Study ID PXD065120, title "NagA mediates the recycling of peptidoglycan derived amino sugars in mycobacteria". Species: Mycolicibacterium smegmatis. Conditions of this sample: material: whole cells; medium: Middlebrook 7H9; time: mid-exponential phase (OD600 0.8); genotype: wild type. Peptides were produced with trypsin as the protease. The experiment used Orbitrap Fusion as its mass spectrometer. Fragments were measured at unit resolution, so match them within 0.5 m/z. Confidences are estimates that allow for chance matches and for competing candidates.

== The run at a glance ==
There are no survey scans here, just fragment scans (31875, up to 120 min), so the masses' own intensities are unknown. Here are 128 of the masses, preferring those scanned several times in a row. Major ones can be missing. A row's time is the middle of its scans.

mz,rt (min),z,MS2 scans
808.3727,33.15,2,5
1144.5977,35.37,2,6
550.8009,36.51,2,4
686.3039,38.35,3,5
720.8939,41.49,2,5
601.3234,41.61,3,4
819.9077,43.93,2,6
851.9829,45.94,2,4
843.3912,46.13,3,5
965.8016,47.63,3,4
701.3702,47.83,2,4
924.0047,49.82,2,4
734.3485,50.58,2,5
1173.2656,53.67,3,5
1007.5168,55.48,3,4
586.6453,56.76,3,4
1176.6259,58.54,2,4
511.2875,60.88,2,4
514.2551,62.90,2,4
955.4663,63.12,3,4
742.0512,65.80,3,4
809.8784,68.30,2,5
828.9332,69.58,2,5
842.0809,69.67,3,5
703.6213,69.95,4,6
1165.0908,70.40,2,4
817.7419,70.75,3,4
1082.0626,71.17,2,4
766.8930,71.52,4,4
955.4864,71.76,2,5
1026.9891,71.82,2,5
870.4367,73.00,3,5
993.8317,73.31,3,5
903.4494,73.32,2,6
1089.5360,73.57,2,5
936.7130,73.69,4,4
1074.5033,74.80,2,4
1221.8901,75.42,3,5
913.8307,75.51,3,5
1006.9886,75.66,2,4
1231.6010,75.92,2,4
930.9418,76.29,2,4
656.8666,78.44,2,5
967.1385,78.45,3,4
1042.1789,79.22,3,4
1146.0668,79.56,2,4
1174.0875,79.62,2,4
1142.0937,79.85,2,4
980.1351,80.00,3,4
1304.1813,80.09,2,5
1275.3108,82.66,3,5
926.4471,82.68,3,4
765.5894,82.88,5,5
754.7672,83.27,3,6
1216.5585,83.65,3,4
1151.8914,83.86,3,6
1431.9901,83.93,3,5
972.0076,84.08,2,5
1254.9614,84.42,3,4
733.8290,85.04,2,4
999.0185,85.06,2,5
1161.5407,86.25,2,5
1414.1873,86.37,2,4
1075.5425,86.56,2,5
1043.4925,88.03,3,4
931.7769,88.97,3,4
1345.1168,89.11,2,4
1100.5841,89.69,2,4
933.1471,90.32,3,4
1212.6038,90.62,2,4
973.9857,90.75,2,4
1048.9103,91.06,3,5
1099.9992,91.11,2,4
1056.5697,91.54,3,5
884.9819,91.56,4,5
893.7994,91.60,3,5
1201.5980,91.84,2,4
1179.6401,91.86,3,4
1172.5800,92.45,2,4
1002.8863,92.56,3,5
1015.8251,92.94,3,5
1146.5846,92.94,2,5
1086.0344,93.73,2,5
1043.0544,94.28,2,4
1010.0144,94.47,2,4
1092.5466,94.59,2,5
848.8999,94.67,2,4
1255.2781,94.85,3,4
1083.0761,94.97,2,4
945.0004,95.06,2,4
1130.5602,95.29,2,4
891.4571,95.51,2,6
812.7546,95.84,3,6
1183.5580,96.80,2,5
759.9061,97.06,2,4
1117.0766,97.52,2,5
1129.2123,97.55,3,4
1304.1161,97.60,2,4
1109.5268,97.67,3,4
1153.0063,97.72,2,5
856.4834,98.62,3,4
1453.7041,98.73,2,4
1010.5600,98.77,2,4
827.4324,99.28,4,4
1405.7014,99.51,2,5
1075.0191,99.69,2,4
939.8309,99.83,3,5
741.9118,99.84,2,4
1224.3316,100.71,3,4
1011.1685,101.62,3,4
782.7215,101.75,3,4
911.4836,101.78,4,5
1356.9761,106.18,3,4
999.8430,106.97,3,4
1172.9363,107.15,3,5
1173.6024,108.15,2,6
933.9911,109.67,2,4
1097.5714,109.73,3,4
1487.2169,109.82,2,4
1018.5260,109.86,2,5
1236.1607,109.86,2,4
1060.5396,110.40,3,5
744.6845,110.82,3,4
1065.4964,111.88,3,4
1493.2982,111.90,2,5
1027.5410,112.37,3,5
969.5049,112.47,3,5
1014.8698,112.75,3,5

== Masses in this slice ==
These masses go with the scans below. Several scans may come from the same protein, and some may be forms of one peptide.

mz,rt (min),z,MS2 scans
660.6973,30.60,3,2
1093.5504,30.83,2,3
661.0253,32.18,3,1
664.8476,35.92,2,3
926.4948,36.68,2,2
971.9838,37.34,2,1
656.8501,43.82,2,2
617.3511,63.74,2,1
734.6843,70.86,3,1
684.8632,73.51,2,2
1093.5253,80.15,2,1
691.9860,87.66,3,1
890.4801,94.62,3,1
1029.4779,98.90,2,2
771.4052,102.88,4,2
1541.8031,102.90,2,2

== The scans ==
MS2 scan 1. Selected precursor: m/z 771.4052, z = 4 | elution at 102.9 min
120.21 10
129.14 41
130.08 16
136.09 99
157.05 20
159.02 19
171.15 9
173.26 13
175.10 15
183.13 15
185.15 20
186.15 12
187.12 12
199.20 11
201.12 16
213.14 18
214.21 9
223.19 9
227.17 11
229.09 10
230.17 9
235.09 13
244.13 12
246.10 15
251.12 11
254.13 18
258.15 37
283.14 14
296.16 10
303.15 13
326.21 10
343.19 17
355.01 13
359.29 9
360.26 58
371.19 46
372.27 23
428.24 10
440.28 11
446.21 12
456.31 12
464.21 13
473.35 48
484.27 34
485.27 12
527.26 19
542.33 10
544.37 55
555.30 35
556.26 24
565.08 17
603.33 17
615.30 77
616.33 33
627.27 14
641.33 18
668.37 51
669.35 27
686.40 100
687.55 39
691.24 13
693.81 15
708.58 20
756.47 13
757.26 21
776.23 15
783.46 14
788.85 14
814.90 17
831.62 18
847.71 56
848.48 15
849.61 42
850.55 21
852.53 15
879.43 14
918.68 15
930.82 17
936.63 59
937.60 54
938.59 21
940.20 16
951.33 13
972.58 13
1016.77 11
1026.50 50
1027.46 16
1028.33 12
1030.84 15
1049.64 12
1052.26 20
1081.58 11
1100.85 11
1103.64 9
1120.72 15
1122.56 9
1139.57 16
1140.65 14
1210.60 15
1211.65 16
Hits: {"GVPC(cam)LIAIDQDPKGEGQALALSYAAAIGGAR": "99%"}
From: Ketol-acid reductoisomerase (NADP(+)) (ilvC, A0QUX8)
Peak labels: 129.14 a2, 136.09 immonium Y, 157.05 b2, 175.10 y1, 246.10 y2, 254.13 b3, 303.15 y3, 343.19 y4-NH3, 360.26 y4, 456.31 y5-NH3, 473.35 y5, 544.37 y6, 615.30 y7, 616.33 y7 isotope, 668.37 y8-H2O, 669.35 y8-H2O isotope, 686.40 y8, 687.55 y8 isotope, 849.61 y9, 850.55 y9 isotope, 936.63 y10, 951.33 y20^2+, 1049.64 y11, 1103.64 y12-NH3, 1120.72 y12

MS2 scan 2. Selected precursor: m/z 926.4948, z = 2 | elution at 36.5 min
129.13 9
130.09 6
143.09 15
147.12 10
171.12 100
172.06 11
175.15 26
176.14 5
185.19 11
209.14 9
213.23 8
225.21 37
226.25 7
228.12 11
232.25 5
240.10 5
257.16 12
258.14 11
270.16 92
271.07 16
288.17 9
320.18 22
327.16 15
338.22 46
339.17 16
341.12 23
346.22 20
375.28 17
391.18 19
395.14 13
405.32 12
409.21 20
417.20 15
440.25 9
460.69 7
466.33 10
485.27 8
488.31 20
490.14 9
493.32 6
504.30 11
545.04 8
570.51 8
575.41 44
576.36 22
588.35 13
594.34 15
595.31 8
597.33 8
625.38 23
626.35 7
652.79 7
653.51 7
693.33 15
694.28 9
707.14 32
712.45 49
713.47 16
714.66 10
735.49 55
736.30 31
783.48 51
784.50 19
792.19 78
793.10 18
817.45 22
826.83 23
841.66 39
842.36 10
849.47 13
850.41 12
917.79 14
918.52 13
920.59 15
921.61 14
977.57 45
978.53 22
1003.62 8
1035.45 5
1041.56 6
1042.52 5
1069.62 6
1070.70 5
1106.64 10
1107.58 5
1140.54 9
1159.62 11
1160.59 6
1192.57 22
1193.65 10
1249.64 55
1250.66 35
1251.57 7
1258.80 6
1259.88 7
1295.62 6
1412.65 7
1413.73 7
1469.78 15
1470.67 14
Hits: {"VAVIGYGSQGHAHSLSLR": "99%"}
From: Ketol-acid reductoisomerase (NADP(+)) (ilvC, A0QUX8)
Peak labels: 143.09 a2, 171.12 b2, 175.15 y1, 270.16 b3, 288.17 y2, 375.28 y3, 440.25 b5, 488.31 y4, 575.41 y5, 576.36 y5 isotope, 625.38 y12^2+, 707.14 y13^2+, 712.45 y6, 713.47 y6 isotope, 735.49 y14^2+, 783.48 y7, 784.50 y7 isotope, 792.19 y15^2+, 841.66 y16^2+, 917.79 precursor-H2O^2+, 920.59 y8, 977.57 y9, 978.53 y9 isotope, 1041.56 a11, 1069.62 b11, 1140.54 b12, 1192.57 y11, 1193.65 y11 isotope, 1249.64 y12, 1250.66 y12 isotope, 1412.65 y13, 1413.73 y13 isotope, 1469.78 y14, 1470.67 y14 isotope

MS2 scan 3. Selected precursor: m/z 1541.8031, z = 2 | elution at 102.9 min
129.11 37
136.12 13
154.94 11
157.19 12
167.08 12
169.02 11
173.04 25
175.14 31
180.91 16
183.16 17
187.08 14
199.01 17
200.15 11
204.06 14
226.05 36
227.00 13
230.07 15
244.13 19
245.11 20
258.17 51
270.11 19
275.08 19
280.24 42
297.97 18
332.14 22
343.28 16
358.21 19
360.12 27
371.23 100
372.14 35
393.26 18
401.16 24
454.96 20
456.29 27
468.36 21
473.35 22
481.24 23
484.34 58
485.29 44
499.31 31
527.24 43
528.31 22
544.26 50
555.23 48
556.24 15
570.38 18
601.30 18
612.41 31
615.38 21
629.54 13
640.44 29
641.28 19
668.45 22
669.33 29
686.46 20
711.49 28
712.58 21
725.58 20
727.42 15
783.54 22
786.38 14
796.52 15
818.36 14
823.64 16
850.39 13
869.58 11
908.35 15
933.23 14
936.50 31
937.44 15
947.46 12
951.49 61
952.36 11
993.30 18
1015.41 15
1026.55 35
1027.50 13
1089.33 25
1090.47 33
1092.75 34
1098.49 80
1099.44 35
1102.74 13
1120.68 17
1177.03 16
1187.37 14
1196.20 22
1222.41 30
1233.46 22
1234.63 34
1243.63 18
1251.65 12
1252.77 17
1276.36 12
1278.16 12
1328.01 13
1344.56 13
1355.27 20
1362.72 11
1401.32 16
Same neutral mass as scan 1, at another charge and at about the same time. The peaks in common include scan 1's y4, y5, y6, y7, y8, y10, y12 and y20^2+.
Hits: {"GVPC(cam)LIAIDQDPKGEGQALALSYAAAIGGAR": "90%"}
From: Ketol-acid reductoisomerase (NADP(+)) (ilvC, A0QUX8)
Peak labels: 129.11 a2, 136.12 immonium Y, 157.19 b2, 175.14 y1, 226.05 a3, 360.12 y4, 456.29 y5-NH3, 473.35 y5, 499.31 a5, 527.24 b5, 544.26 y6, 612.41 a6, 615.38 y7, 640.44 b6, 668.45 y8-H2O, 669.33 y8-NH3, 686.46 y8, 711.49 b7, 796.52 a8, 936.50 y10, 937.44 y10 isotope, 951.49 y20^2+, 1120.68 y12, 1234.63 b24^2+, 1251.65 a12

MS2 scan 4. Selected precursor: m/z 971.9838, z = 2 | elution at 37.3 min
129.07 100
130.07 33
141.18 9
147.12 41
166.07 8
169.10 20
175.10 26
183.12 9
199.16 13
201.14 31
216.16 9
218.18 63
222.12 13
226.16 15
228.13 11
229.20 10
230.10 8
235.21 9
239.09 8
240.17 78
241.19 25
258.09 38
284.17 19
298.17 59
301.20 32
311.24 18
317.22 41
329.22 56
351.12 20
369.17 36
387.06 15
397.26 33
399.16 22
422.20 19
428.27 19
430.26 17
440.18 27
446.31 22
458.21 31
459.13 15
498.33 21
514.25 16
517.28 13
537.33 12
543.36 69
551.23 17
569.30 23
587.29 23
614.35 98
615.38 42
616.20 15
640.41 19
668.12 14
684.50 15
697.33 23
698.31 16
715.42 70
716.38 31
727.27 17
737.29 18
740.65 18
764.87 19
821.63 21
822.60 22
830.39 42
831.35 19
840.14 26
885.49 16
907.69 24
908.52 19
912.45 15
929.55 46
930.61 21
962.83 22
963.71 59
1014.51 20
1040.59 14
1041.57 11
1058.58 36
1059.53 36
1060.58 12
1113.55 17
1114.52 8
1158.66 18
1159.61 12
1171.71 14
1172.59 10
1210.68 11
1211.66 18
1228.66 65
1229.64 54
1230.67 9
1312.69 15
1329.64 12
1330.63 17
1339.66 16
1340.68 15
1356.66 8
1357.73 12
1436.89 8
Hits: {"EKAEEQGLEVDTPAEVAK": "99%"}
From: Ketol-acid reductoisomerase (NADP(+)) (ilvC, A0QUX8)
Peak labels: 129.07 y1-H2O, 147.12 y1, 201.14 y2-NH3, 218.18 y2, 240.17 b2-H2O, 258.09 b2, 301.20 a3, 311.24 b3-H2O, 317.22 y3, 329.22 b3, 428.27 y4-H2O, 430.26 a4, 440.18 b4-H2O, 446.31 y4, 458.21 b4, 517.28 y5, 569.30 b5-H2O, 587.29 b5, 614.35 y6, 615.38 y6 isotope, 697.33 b6-H2O, 715.42 y7, 716.38 y7 isotope, 830.39 y8, 831.35 y8 isotope, 885.49 b8, 907.69 y17^2+, 912.45 y9-NH3, 929.55 y9, 930.61 y9 isotope, 1014.51 b9, 1040.59 y10-H2O, 1058.58 y10, 1113.55 b10, 1114.52 b10 isotope, 1171.71 y11, 1172.59 y11 isotope, 1228.66 y12, 1229.64 y12 isotope, 1312.69 b12-NH3, 1329.64 b12, 1339.66 y13-NH3, 1340.68 y13-NH3 isotope, 1356.66 y13

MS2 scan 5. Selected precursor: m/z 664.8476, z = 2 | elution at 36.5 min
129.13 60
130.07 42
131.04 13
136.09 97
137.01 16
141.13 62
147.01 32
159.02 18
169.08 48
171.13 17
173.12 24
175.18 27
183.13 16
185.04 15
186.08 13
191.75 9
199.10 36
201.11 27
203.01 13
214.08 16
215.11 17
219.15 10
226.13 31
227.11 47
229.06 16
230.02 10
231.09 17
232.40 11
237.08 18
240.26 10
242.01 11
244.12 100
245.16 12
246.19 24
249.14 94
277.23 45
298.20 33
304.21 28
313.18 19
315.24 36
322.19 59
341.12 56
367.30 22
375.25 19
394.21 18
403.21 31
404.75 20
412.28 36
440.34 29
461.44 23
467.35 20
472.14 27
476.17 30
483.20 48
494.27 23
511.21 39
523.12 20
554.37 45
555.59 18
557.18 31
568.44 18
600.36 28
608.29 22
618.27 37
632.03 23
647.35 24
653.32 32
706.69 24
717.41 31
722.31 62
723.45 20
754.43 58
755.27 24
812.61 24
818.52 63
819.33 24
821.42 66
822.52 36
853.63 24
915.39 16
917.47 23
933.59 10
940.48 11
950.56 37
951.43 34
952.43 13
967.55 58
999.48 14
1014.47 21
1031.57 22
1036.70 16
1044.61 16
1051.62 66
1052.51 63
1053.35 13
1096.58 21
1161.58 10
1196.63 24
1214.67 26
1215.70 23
Hits: {"APENVTVGM(ox)VAPK": "99%"}
From: Ketol-acid reductoisomerase (NADP(+)) (ilvC, A0QUX8)
Peak labels: 129.13 y1-H2O, 141.13 a2, 147.01 y1, 169.08 b2, 226.13 y2-H2O, 244.12 y2, 298.20 b3, 315.24 y3, 394.21 b4-H2O, 412.28 b4, 483.20 a5, 494.27 b5-NH3, 511.21 b5, 618.27 y6, 717.41 y7, 818.52 y8, 819.33 y8 isotope, 915.39 b9, 917.47 y9, 1014.47 b10, 1031.57 y10

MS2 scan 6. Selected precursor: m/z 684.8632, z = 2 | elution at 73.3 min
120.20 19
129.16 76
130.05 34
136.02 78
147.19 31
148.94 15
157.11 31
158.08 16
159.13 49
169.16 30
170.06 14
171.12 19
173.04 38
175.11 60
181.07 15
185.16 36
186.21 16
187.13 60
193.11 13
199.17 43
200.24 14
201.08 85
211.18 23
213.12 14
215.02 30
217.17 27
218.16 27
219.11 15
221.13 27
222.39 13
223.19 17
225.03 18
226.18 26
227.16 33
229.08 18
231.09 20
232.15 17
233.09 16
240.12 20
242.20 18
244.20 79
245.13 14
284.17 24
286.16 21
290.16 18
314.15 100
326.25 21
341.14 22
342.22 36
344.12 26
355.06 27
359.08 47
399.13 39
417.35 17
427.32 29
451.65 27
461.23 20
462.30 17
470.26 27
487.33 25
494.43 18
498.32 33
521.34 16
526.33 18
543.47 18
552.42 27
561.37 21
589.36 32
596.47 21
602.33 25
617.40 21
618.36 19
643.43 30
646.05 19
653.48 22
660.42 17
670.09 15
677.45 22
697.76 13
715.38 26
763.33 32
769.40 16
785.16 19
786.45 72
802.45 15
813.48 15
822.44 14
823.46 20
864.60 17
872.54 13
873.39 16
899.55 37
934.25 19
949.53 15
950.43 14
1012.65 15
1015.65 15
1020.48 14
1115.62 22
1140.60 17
Hits: {"VPC(cam)LIAIDQDPK": "99%"}
From: Ketol-acid reductoisomerase (NADP(+)) (ilvC, A0QUX8)
Peak labels: 129.16 y1-H2O, 147.19 y1, 169.16 a2, 226.18 y2-H2O, 244.20 y2, 342.22 y3-NH3, 470.26 b4, 487.33 y4, 602.33 y5, 715.38 y6, 769.40 y7-NH3, 786.45 y7, 864.60 b8-H2O, 899.55 y8, 1012.65 y9

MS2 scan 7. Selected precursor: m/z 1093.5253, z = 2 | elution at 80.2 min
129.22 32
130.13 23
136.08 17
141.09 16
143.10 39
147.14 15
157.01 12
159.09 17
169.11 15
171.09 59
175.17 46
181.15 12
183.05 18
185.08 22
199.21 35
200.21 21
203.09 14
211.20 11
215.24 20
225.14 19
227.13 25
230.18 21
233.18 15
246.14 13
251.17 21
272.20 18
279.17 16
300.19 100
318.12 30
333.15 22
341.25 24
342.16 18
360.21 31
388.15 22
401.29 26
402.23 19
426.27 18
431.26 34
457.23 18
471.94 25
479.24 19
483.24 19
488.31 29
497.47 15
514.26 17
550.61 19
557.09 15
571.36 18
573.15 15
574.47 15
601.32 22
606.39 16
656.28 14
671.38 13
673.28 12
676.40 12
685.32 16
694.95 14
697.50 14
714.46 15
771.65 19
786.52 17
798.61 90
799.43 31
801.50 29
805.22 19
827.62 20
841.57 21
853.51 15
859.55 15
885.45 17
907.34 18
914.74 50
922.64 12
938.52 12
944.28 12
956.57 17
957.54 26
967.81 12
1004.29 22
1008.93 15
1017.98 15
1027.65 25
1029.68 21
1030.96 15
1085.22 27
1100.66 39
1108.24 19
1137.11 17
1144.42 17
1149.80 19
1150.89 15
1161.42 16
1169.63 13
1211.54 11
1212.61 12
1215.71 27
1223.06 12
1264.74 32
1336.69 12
Hits: {"AVEMFYDDDADLSIIQGRK": "99%"}
From: Ketol-acid reductoisomerase (NADP(+)) (ilvC, A0QUX8)
Peak labels: 136.08 immonium Y, 143.10 a2, 147.14 y1, 171.09 b2, 272.20 a3, 300.19 b3, 360.21 y3, 431.26 b4, 488.31 y4, 601.32 y5, 697.50 y6-NH3, 714.46 y6, 801.50 y7, 914.74 y8, 1029.68 y9, 1100.66 y10, 1215.71 y11

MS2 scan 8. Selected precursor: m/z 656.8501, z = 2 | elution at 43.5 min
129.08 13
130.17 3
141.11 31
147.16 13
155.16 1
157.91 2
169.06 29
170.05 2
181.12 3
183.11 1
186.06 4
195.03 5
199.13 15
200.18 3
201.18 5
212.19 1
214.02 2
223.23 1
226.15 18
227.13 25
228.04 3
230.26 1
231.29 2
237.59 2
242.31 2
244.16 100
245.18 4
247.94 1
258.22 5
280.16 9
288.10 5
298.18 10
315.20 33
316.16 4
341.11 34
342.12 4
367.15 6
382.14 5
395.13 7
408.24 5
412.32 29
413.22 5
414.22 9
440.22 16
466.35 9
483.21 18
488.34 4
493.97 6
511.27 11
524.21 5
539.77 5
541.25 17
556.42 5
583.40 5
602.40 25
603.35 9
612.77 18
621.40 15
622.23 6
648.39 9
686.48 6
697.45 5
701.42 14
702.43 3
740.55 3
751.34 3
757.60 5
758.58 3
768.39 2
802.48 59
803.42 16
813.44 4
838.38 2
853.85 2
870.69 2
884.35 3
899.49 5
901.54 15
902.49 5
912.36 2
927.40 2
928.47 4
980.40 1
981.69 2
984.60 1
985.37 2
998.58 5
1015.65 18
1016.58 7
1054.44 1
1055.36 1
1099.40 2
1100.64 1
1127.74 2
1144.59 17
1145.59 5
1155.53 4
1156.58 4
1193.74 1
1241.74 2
Relative to scan 5, this peptide measures about 16.00 Da lighter. Shared peaks include scan 5's b2, b3, b4, b5, y1, y2 and y3. Moved by the same mass: that scan's b9 to 899.49, y6 to 602.40, y7 to 701.42, y8 to 802.48, y9 to 901.54.
Hits: {"APENVTVGMVAPK": "99%"}
From: Ketol-acid reductoisomerase (NADP(+)) (ilvC, A0QUX8)
Peak labels: 129.08 y1-H2O, 141.11 a2, 147.16 y1, 169.06 b2, 226.15 y2-H2O, 227.13 y2-NH3, 244.16 y2, 280.16 b3-H2O, 298.18 b3, 315.20 y3, 395.13 b4-NH3, 412.32 b4, 413.22 b4 isotope, 414.22 y4, 483.21 a5, 511.27 b5, 602.40 y6, 603.35 y6 isotope, 621.40 y12^2+, 701.42 y7, 702.43 y7 isotope, 751.34 b8-NH3, 768.39 b8, 802.48 y8, 803.42 y8 isotope, 899.49 b9, 901.54 y9, 902.49 y9 isotope, 1015.65 y10, 1016.58 y10 isotope, 1144.59 y11, 1145.59 y11 isotope, 1241.74 y12

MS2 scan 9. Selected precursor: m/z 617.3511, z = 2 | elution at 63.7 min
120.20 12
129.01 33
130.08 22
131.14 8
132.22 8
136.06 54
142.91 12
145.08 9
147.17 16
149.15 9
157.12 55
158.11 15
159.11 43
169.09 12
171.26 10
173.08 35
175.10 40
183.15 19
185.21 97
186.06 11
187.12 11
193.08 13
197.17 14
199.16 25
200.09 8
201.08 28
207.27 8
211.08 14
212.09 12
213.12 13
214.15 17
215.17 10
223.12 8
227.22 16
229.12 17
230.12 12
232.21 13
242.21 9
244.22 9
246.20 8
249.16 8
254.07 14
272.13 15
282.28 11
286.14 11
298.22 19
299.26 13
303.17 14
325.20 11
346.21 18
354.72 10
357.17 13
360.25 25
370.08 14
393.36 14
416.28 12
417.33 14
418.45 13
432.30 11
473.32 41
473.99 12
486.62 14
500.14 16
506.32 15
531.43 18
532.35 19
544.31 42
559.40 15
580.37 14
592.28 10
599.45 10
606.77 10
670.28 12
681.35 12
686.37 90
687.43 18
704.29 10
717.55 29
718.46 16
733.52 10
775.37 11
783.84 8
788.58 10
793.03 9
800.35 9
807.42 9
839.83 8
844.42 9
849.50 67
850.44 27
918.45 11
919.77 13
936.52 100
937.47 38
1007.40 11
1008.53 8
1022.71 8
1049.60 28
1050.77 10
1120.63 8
Relative to scan 3, this peptide measures about 1848.90 Da lighter. Shared peaks include that scan's y1, y4, y5, y6, y8, y10 and y12.
Hits: {"LALSYAAAIGGAR": "99%"}
From: Ketol-acid reductoisomerase (NADP(+)) (ilvC, A0QUX8)
Peak labels: 136.06 immonium Y, 157.12 a2, 175.10 y1, 185.21 b2, 229.12 y2-NH3, 246.20 y2, 286.14 y3-NH3, 298.22 b3, 303.17 y3, 360.25 y4, 473.32 y5, 544.31 y6, 686.37 y8, 687.43 y8 isotope, 849.50 y9, 850.44 y9 isotope, 936.52 y10, 937.47 y10 isotope, 1049.60 y11, 1050.77 y11 isotope, 1120.63 y12

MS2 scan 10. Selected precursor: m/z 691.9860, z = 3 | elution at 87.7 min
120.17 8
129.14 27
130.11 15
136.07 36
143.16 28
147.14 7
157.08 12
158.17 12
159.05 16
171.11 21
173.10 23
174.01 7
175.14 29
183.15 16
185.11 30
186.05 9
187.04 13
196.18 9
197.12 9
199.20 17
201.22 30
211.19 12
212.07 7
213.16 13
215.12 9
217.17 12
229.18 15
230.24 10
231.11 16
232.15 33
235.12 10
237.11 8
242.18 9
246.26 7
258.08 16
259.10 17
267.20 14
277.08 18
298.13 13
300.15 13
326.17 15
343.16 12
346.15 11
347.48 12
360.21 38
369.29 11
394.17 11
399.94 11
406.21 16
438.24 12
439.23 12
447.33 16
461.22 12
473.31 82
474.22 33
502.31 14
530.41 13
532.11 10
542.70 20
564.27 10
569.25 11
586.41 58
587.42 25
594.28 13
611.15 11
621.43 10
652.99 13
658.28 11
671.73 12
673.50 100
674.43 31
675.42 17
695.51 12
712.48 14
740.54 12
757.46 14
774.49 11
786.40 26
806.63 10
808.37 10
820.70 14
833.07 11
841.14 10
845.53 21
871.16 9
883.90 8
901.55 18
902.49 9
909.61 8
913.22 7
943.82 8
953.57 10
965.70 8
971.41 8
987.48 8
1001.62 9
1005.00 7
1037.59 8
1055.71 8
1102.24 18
Hits: {"AVEM(ox)FYDDDADLSIIQGR": "99%"}
From: Ketol-acid reductoisomerase (NADP(+)) (ilvC, A0QUX8)
Peak labels: 120.17 immonium F, 136.07 immonium Y, 143.16 a2, 157.08 y1-H2O, 171.11 b2, 175.14 y1, 215.12 y2-NH3, 232.15 y2, 300.15 b3, 343.16 y3-NH3, 360.21 y3, 473.31 y4, 474.22 y4 isotope, 586.41 y5, 594.28 b5, 673.50 y6, 674.43 y6 isotope, 786.40 y7, 901.55 y8, 902.49 y8 isotope, 987.48 b8

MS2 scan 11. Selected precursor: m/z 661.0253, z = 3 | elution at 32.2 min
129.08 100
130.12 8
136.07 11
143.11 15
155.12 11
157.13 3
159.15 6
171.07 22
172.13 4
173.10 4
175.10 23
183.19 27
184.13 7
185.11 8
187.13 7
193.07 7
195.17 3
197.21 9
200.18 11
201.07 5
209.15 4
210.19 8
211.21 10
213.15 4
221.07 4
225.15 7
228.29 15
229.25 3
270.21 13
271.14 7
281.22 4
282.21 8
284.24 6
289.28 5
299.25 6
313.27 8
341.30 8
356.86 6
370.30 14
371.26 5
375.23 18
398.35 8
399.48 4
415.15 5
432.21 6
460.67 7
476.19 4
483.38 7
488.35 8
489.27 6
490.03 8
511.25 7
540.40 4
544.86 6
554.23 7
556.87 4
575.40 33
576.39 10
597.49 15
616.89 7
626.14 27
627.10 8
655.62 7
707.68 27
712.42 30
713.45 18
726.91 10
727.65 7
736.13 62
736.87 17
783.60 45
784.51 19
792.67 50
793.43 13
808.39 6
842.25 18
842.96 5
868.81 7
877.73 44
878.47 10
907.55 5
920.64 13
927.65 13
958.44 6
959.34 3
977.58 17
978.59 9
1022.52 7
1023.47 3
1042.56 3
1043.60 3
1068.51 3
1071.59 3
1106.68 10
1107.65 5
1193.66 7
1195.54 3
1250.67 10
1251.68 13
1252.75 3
Compared with scan 2, the neutral mass is about 129.08 Da heavier. The peaks in common include that scan's y3, y4, y5, y6, y7, y8, y9 and y15^2+.
Hits: {"KVAVIGYGSQ(deam)GHAHSLSLR": "99%"}
From: Ketol-acid reductoisomerase (NADP(+)) (ilvC, A0QUX8)
Peak labels: 136.07 immonium Y, 157.13 y1-H2O, 175.10 y1, 210.19 b2-H2O, 211.21 b2-NH3, 228.29 b2, 270.21 y2-H2O, 281.22 b3-H2O, 282.21 b3-NH3, 299.25 b3, 375.23 y3, 398.35 b4, 488.35 y4, 575.40 y5, 576.39 y5 isotope, 597.49 y11^2+, 626.14 y12^2+, 707.68 y13^2+, 712.42 y6, 726.91 y14-H2O^2+, 736.13 y14^2+, 783.60 y7, 784.51 y7 isotope, 792.67 y15^2+, 842.25 y16^2+, 877.73 y17^2+, 920.64 y8, 977.58 y9, 978.59 y9 isotope, 1106.68 y10, 1107.65 y10 isotope, 1193.66 y11, 1250.67 y12, 1251.68 b13-H2O, 1252.75 b13-H2O isotope

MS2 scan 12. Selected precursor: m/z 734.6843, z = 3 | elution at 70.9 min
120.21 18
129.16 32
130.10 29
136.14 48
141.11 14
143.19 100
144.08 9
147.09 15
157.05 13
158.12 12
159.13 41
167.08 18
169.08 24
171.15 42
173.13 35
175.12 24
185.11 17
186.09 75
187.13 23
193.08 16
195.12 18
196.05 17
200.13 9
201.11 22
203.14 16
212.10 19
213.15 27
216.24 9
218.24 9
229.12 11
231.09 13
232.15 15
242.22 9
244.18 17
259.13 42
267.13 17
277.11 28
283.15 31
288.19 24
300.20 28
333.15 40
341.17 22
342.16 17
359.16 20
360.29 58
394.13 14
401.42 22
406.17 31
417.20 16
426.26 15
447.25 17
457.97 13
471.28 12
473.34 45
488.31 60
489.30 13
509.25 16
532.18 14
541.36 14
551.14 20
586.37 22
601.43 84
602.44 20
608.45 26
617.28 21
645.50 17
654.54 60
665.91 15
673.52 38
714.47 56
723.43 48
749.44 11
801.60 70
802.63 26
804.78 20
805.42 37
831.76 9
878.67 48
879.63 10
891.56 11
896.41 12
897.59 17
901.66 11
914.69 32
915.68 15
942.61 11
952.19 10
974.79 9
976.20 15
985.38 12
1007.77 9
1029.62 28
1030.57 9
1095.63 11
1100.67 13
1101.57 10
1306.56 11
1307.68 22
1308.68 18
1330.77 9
Relative to scan 7, the neutral mass is about 16.00 Da heavier. The peaks in common include that scan's y1, y3, y4, y5, y6, y8, y9 and y10. Moved by the same mass: that scan's b4 to 447.25.
Hits: {"AVEM(ox)FYDDDADLSIIQGRK": "99%"}
From: Ketol-acid reductoisomerase (NADP(+)) (ilvC, A0QUX8)
Peak labels: 120.21 immonium F, 129.16 y1-H2O, 136.14 immonium Y, 143.19 a2, 147.09 y1, 171.15 b2, 300.20 b3, 360.29 y3, 401.42 y7^2+, 406.17 y11^3+, 447.25 b4, 457.97 y8^2+, 471.28 y4-NH3, 488.31 y4, 489.30 y4 isotope, 551.14 y10^2+, 601.43 y5, 602.44 y5 isotope, 608.45 y11^2+, 665.91 y12^2+, 714.47 y6, 723.43 y13^2+, 801.60 y7 or b14^2+, 878.67 y15^2+, 897.59 y8-NH3, 914.69 y8, 915.68 y8 isotope, 952.19 y16^2+, 1029.62 y9, 1030.57 y9 isotope, 1100.67 y10, 1101.57 y10 isotope, 1330.77 y12

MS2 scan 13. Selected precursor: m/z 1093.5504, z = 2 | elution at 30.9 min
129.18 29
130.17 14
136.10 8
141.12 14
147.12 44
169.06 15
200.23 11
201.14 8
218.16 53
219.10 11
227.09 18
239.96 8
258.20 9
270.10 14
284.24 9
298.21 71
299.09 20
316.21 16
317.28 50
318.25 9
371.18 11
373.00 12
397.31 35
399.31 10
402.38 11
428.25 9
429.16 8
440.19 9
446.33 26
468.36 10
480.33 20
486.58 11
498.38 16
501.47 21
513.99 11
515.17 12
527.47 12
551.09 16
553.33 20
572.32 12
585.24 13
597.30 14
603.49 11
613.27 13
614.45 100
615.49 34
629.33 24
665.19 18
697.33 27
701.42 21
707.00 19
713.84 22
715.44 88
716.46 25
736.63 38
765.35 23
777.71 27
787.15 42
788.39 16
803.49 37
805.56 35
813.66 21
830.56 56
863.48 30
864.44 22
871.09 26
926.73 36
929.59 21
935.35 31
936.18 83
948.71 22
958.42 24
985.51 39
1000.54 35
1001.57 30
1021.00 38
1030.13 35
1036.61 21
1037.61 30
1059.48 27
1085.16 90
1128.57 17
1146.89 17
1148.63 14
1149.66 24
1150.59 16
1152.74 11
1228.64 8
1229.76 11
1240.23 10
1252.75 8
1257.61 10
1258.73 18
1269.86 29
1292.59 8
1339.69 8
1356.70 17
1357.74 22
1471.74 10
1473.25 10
Against scan 4, this peptide measures about 243.13 Da heavier. Recurring here: that scan's y2, y3, y4, y6, y7, y8, y9 and y12. Moved by the same mass: that scan's b2 to 501.47 (b4 here), b3 to 572.32 (b5 here), b4 to 701.42 (b6 here), b8 to 1128.57 (b10 here), b9 to 1257.61 (b11 here).
Hits: {"SREKAEEQGLEVDTPAEVAK": "99%"}
From: Ketol-acid reductoisomerase (NADP(+)) (ilvC, A0QUX8)
Peak labels: 129.18 y1-H2O, 147.12 y1, 200.23 y2-H2O, 218.16 y2, 227.09 b2-NH3, 317.28 y3, 446.33 y4, 501.47 b4, 572.32 b5, 614.45 y6, 615.49 y6 isotope, 701.42 b6, 715.44 y7, 716.46 y7 isotope, 736.63 b13^2+, 787.15 b14^2+, 830.56 y8, 929.59 y9, 958.42 b8, 1128.57 b10, 1228.64 y12, 1257.61 b11, 1356.70 y13 or b12, 1471.74 b13

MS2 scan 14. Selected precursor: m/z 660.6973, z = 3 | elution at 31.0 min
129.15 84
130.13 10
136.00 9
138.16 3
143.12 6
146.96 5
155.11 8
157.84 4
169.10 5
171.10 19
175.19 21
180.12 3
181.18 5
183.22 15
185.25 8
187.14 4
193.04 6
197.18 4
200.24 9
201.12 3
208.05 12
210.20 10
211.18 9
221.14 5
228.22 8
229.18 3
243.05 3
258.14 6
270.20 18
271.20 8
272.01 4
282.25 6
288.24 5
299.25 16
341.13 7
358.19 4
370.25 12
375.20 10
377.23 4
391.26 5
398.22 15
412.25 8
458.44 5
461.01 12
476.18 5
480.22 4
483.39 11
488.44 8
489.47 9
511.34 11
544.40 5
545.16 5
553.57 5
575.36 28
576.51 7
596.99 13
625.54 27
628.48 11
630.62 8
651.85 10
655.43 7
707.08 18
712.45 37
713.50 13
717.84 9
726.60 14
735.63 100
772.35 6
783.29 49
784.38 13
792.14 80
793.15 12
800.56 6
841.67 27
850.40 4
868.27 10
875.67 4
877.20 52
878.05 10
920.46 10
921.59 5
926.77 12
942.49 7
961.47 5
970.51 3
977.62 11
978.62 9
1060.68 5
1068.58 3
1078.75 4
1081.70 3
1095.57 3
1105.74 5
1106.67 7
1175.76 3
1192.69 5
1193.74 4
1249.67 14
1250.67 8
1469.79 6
Relative to scan 11, this peptide measures about 0.98 Da lighter. Recurring here: that scan's y3, y4, y5, y6, y7, y8, y9 and y11^2+.
Hits: {"KVAVIGYGSQGHAHSLSLR": "99%"}
From: Ketol-acid reductoisomerase (NADP(+)) (ilvC, A0QUX8)
Peak labels: 136.00 immonium Y, 175.19 y1, 200.24 a2, 210.20 b2-H2O, 228.22 b2, 270.20 y2-H2O, 282.25 b3-NH3, 288.24 y2, 299.25 b3, 358.19 y3-NH3, 375.20 y3, 398.22 b4, 461.01 y8^2+, 483.39 a5, 488.44 y4, 489.47 y9^2+, 511.34 b5, 575.36 y5, 576.51 y5 isotope, 596.99 y11^2+, 625.54 y12^2+, 707.08 y13^2+, 712.45 y6, 726.60 y14-H2O^2+, 735.63 y14^2+, 783.29 y7, 784.38 y7 isotope, 792.14 y15^2+, 841.67 y16^2+, 875.67 b9, 877.20 y17^2+, 920.46 y8, 921.59 y8 isotope, 926.77 y18^2+, 977.62 y9, 1060.68 b11, 1105.74 y10, 1192.69 y11, 1193.74 y11 isotope, 1249.67 y12, 1250.67 y12 isotope, 1469.79 y14

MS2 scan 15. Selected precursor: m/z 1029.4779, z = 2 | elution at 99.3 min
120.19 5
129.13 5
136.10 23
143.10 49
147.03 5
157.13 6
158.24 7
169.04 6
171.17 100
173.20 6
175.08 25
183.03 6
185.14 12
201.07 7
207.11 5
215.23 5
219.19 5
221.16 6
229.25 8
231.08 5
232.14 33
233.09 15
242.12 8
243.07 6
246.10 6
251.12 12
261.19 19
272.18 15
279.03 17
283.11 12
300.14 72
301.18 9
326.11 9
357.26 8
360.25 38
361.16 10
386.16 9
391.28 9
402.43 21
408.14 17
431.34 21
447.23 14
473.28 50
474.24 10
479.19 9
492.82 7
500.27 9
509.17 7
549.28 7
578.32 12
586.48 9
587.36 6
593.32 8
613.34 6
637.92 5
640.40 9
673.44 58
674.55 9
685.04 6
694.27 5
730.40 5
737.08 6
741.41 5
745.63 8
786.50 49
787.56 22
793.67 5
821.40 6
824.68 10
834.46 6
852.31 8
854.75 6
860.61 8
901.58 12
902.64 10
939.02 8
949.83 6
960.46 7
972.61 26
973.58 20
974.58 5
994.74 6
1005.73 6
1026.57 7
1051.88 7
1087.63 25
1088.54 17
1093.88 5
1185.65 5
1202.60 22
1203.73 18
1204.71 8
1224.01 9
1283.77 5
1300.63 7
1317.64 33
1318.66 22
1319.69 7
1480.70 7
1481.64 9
Against scan 10, the neutral mass is about 15.99 Da lighter. The peaks in common include scan 10's y1, y2, y3, y4, y5, y6, y7 and y8. Shifted by that mass: that scan's b5 to 578.32.
Hits: {"AVEMFYDDDADLSIIQGR": "99%"}
From: Ketol-acid reductoisomerase (NADP(+)) (ilvC, A0QUX8)
Peak labels: 120.19 immonium F, 136.10 immonium Y, 143.10 a2, 157.13 y1-H2O, 171.17 b2, 175.08 y1, 232.14 y2, 272.18 a3, 283.11 b3-NH3, 300.14 b3, 360.25 y3, 361.16 y3 isotope, 431.34 b4, 473.28 y4, 474.24 y4 isotope, 578.32 b5, 586.48 y5, 673.44 y6, 674.55 y6 isotope, 741.41 b6, 786.50 y7, 787.56 y7 isotope, 901.58 y8, 972.61 y9, 973.58 y9 isotope, 1087.63 y10, 1088.54 y10 isotope, 1185.65 y11-NH3, 1202.60 y11, 1203.73 y11 isotope, 1300.63 y12-NH3, 1317.64 y12, 1318.66 y12 isotope, 1480.70 y13

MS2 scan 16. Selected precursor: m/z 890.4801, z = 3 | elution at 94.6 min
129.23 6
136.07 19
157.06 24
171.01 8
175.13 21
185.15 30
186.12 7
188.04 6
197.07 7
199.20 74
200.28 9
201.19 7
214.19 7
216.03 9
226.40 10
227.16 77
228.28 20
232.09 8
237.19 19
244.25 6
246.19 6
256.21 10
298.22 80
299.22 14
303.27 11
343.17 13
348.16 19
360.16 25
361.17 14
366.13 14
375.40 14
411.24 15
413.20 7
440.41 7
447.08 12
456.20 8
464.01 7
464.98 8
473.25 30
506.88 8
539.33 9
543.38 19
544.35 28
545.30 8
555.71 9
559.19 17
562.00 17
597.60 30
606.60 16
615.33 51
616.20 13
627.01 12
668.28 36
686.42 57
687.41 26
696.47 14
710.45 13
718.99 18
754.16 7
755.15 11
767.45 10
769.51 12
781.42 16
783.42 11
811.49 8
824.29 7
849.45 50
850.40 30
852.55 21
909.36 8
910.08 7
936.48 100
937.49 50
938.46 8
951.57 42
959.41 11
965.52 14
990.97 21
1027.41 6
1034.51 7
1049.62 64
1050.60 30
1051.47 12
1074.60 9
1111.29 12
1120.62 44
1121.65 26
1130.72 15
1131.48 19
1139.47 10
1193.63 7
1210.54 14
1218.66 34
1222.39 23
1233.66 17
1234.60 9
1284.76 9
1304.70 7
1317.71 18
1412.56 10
Relative to scan 3, this peptide measures about 413.17 Da lighter. The peaks in common include scan 3's y1, y4, y5, y6, y7, y8, y10 and y12. Moved by the same mass: that scan's b6 to 227.16 (b2 here), b7 to 298.22 (b3 here).
Hits: {"LIAIDQDPKGEGQALALSYAAAIGGAR": "99%"}
From: Ketol-acid reductoisomerase (NADP(+)) (ilvC, A0QUX8)
Peak labels: 136.07 immonium Y, 157.06 y1-H2O, 175.13 y1, 199.20 a2, 227.16 b2, 237.19 y5^2+, 246.19 y2, 298.22 b3, 303.27 y3, 343.17 y4-NH3, 360.16 y4, 411.24 b4, 456.20 y5-NH3, 473.25 y5, 544.35 y6, 545.30 y6 isotope, 615.33 y7, 616.20 y7 isotope, 686.42 y8, 687.41 y8 isotope, 718.99 b14^2+, 769.51 b7, 849.45 y9, 850.40 y9 isotope, 936.48 y10, 937.49 y10 isotope, 1034.51 b10-NH3, 1049.62 y11, 1050.60 y11 isotope, 1120.62 y12, 1121.65 y12 isotope, 1222.39 y25^2+, 1233.66 y13, 1234.60 y13 isotope, 1304.70 y14

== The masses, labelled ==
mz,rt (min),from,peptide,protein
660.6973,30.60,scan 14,KVAVIGYGSQGHAHSLSLR,ilvC
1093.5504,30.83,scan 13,SREKAEEQGLEVDTPAEVAK,ilvC
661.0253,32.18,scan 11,KVAVIGYGSQ(deam)GHAHSLSLR,ilvC
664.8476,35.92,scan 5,APENVTVGM(ox)VAPK,ilvC
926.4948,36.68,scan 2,VAVIGYGSQGHAHSLSLR,ilvC
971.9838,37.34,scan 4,EKAEEQGLEVDTPAEVAK,ilvC
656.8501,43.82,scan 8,APENVTVGMVAPK,ilvC
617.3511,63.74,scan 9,LALSYAAAIGGAR,ilvC
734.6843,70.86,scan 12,AVEM(ox)FYDDDADLSIIQGRK,ilvC
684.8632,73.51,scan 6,VPC(cam)LIAIDQDPK,ilvC
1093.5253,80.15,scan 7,AVEMFYDDDADLSIIQGRK,ilvC
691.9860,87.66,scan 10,AVEM(ox)FYDDDADLSIIQGR,ilvC
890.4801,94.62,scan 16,LIAIDQDPKGEGQALALSYAAAIGGAR,ilvC
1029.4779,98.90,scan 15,AVEMFYDDDADLSIIQGR,ilvC
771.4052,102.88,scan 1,GVPC(cam)LIAIDQDPKGEGQALALSYAAAIGGAR,ilvC
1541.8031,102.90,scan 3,GVPC(cam)LIAIDQDPKGEGQALALSYAAAIGGAR,ilvC

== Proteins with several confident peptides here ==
- Scans 1, 2, 3, 4, 5, 6, 7, 8, 9, 10, 11, 12, 13, 14, 15 and 16: 11 peptides of Ketol-acid reductoisomerase (NADP(+)) (ilvC, A0QUX8). These scans cover residues 2-38, 54-73, 120-132 and 147-177 of its 337 residues.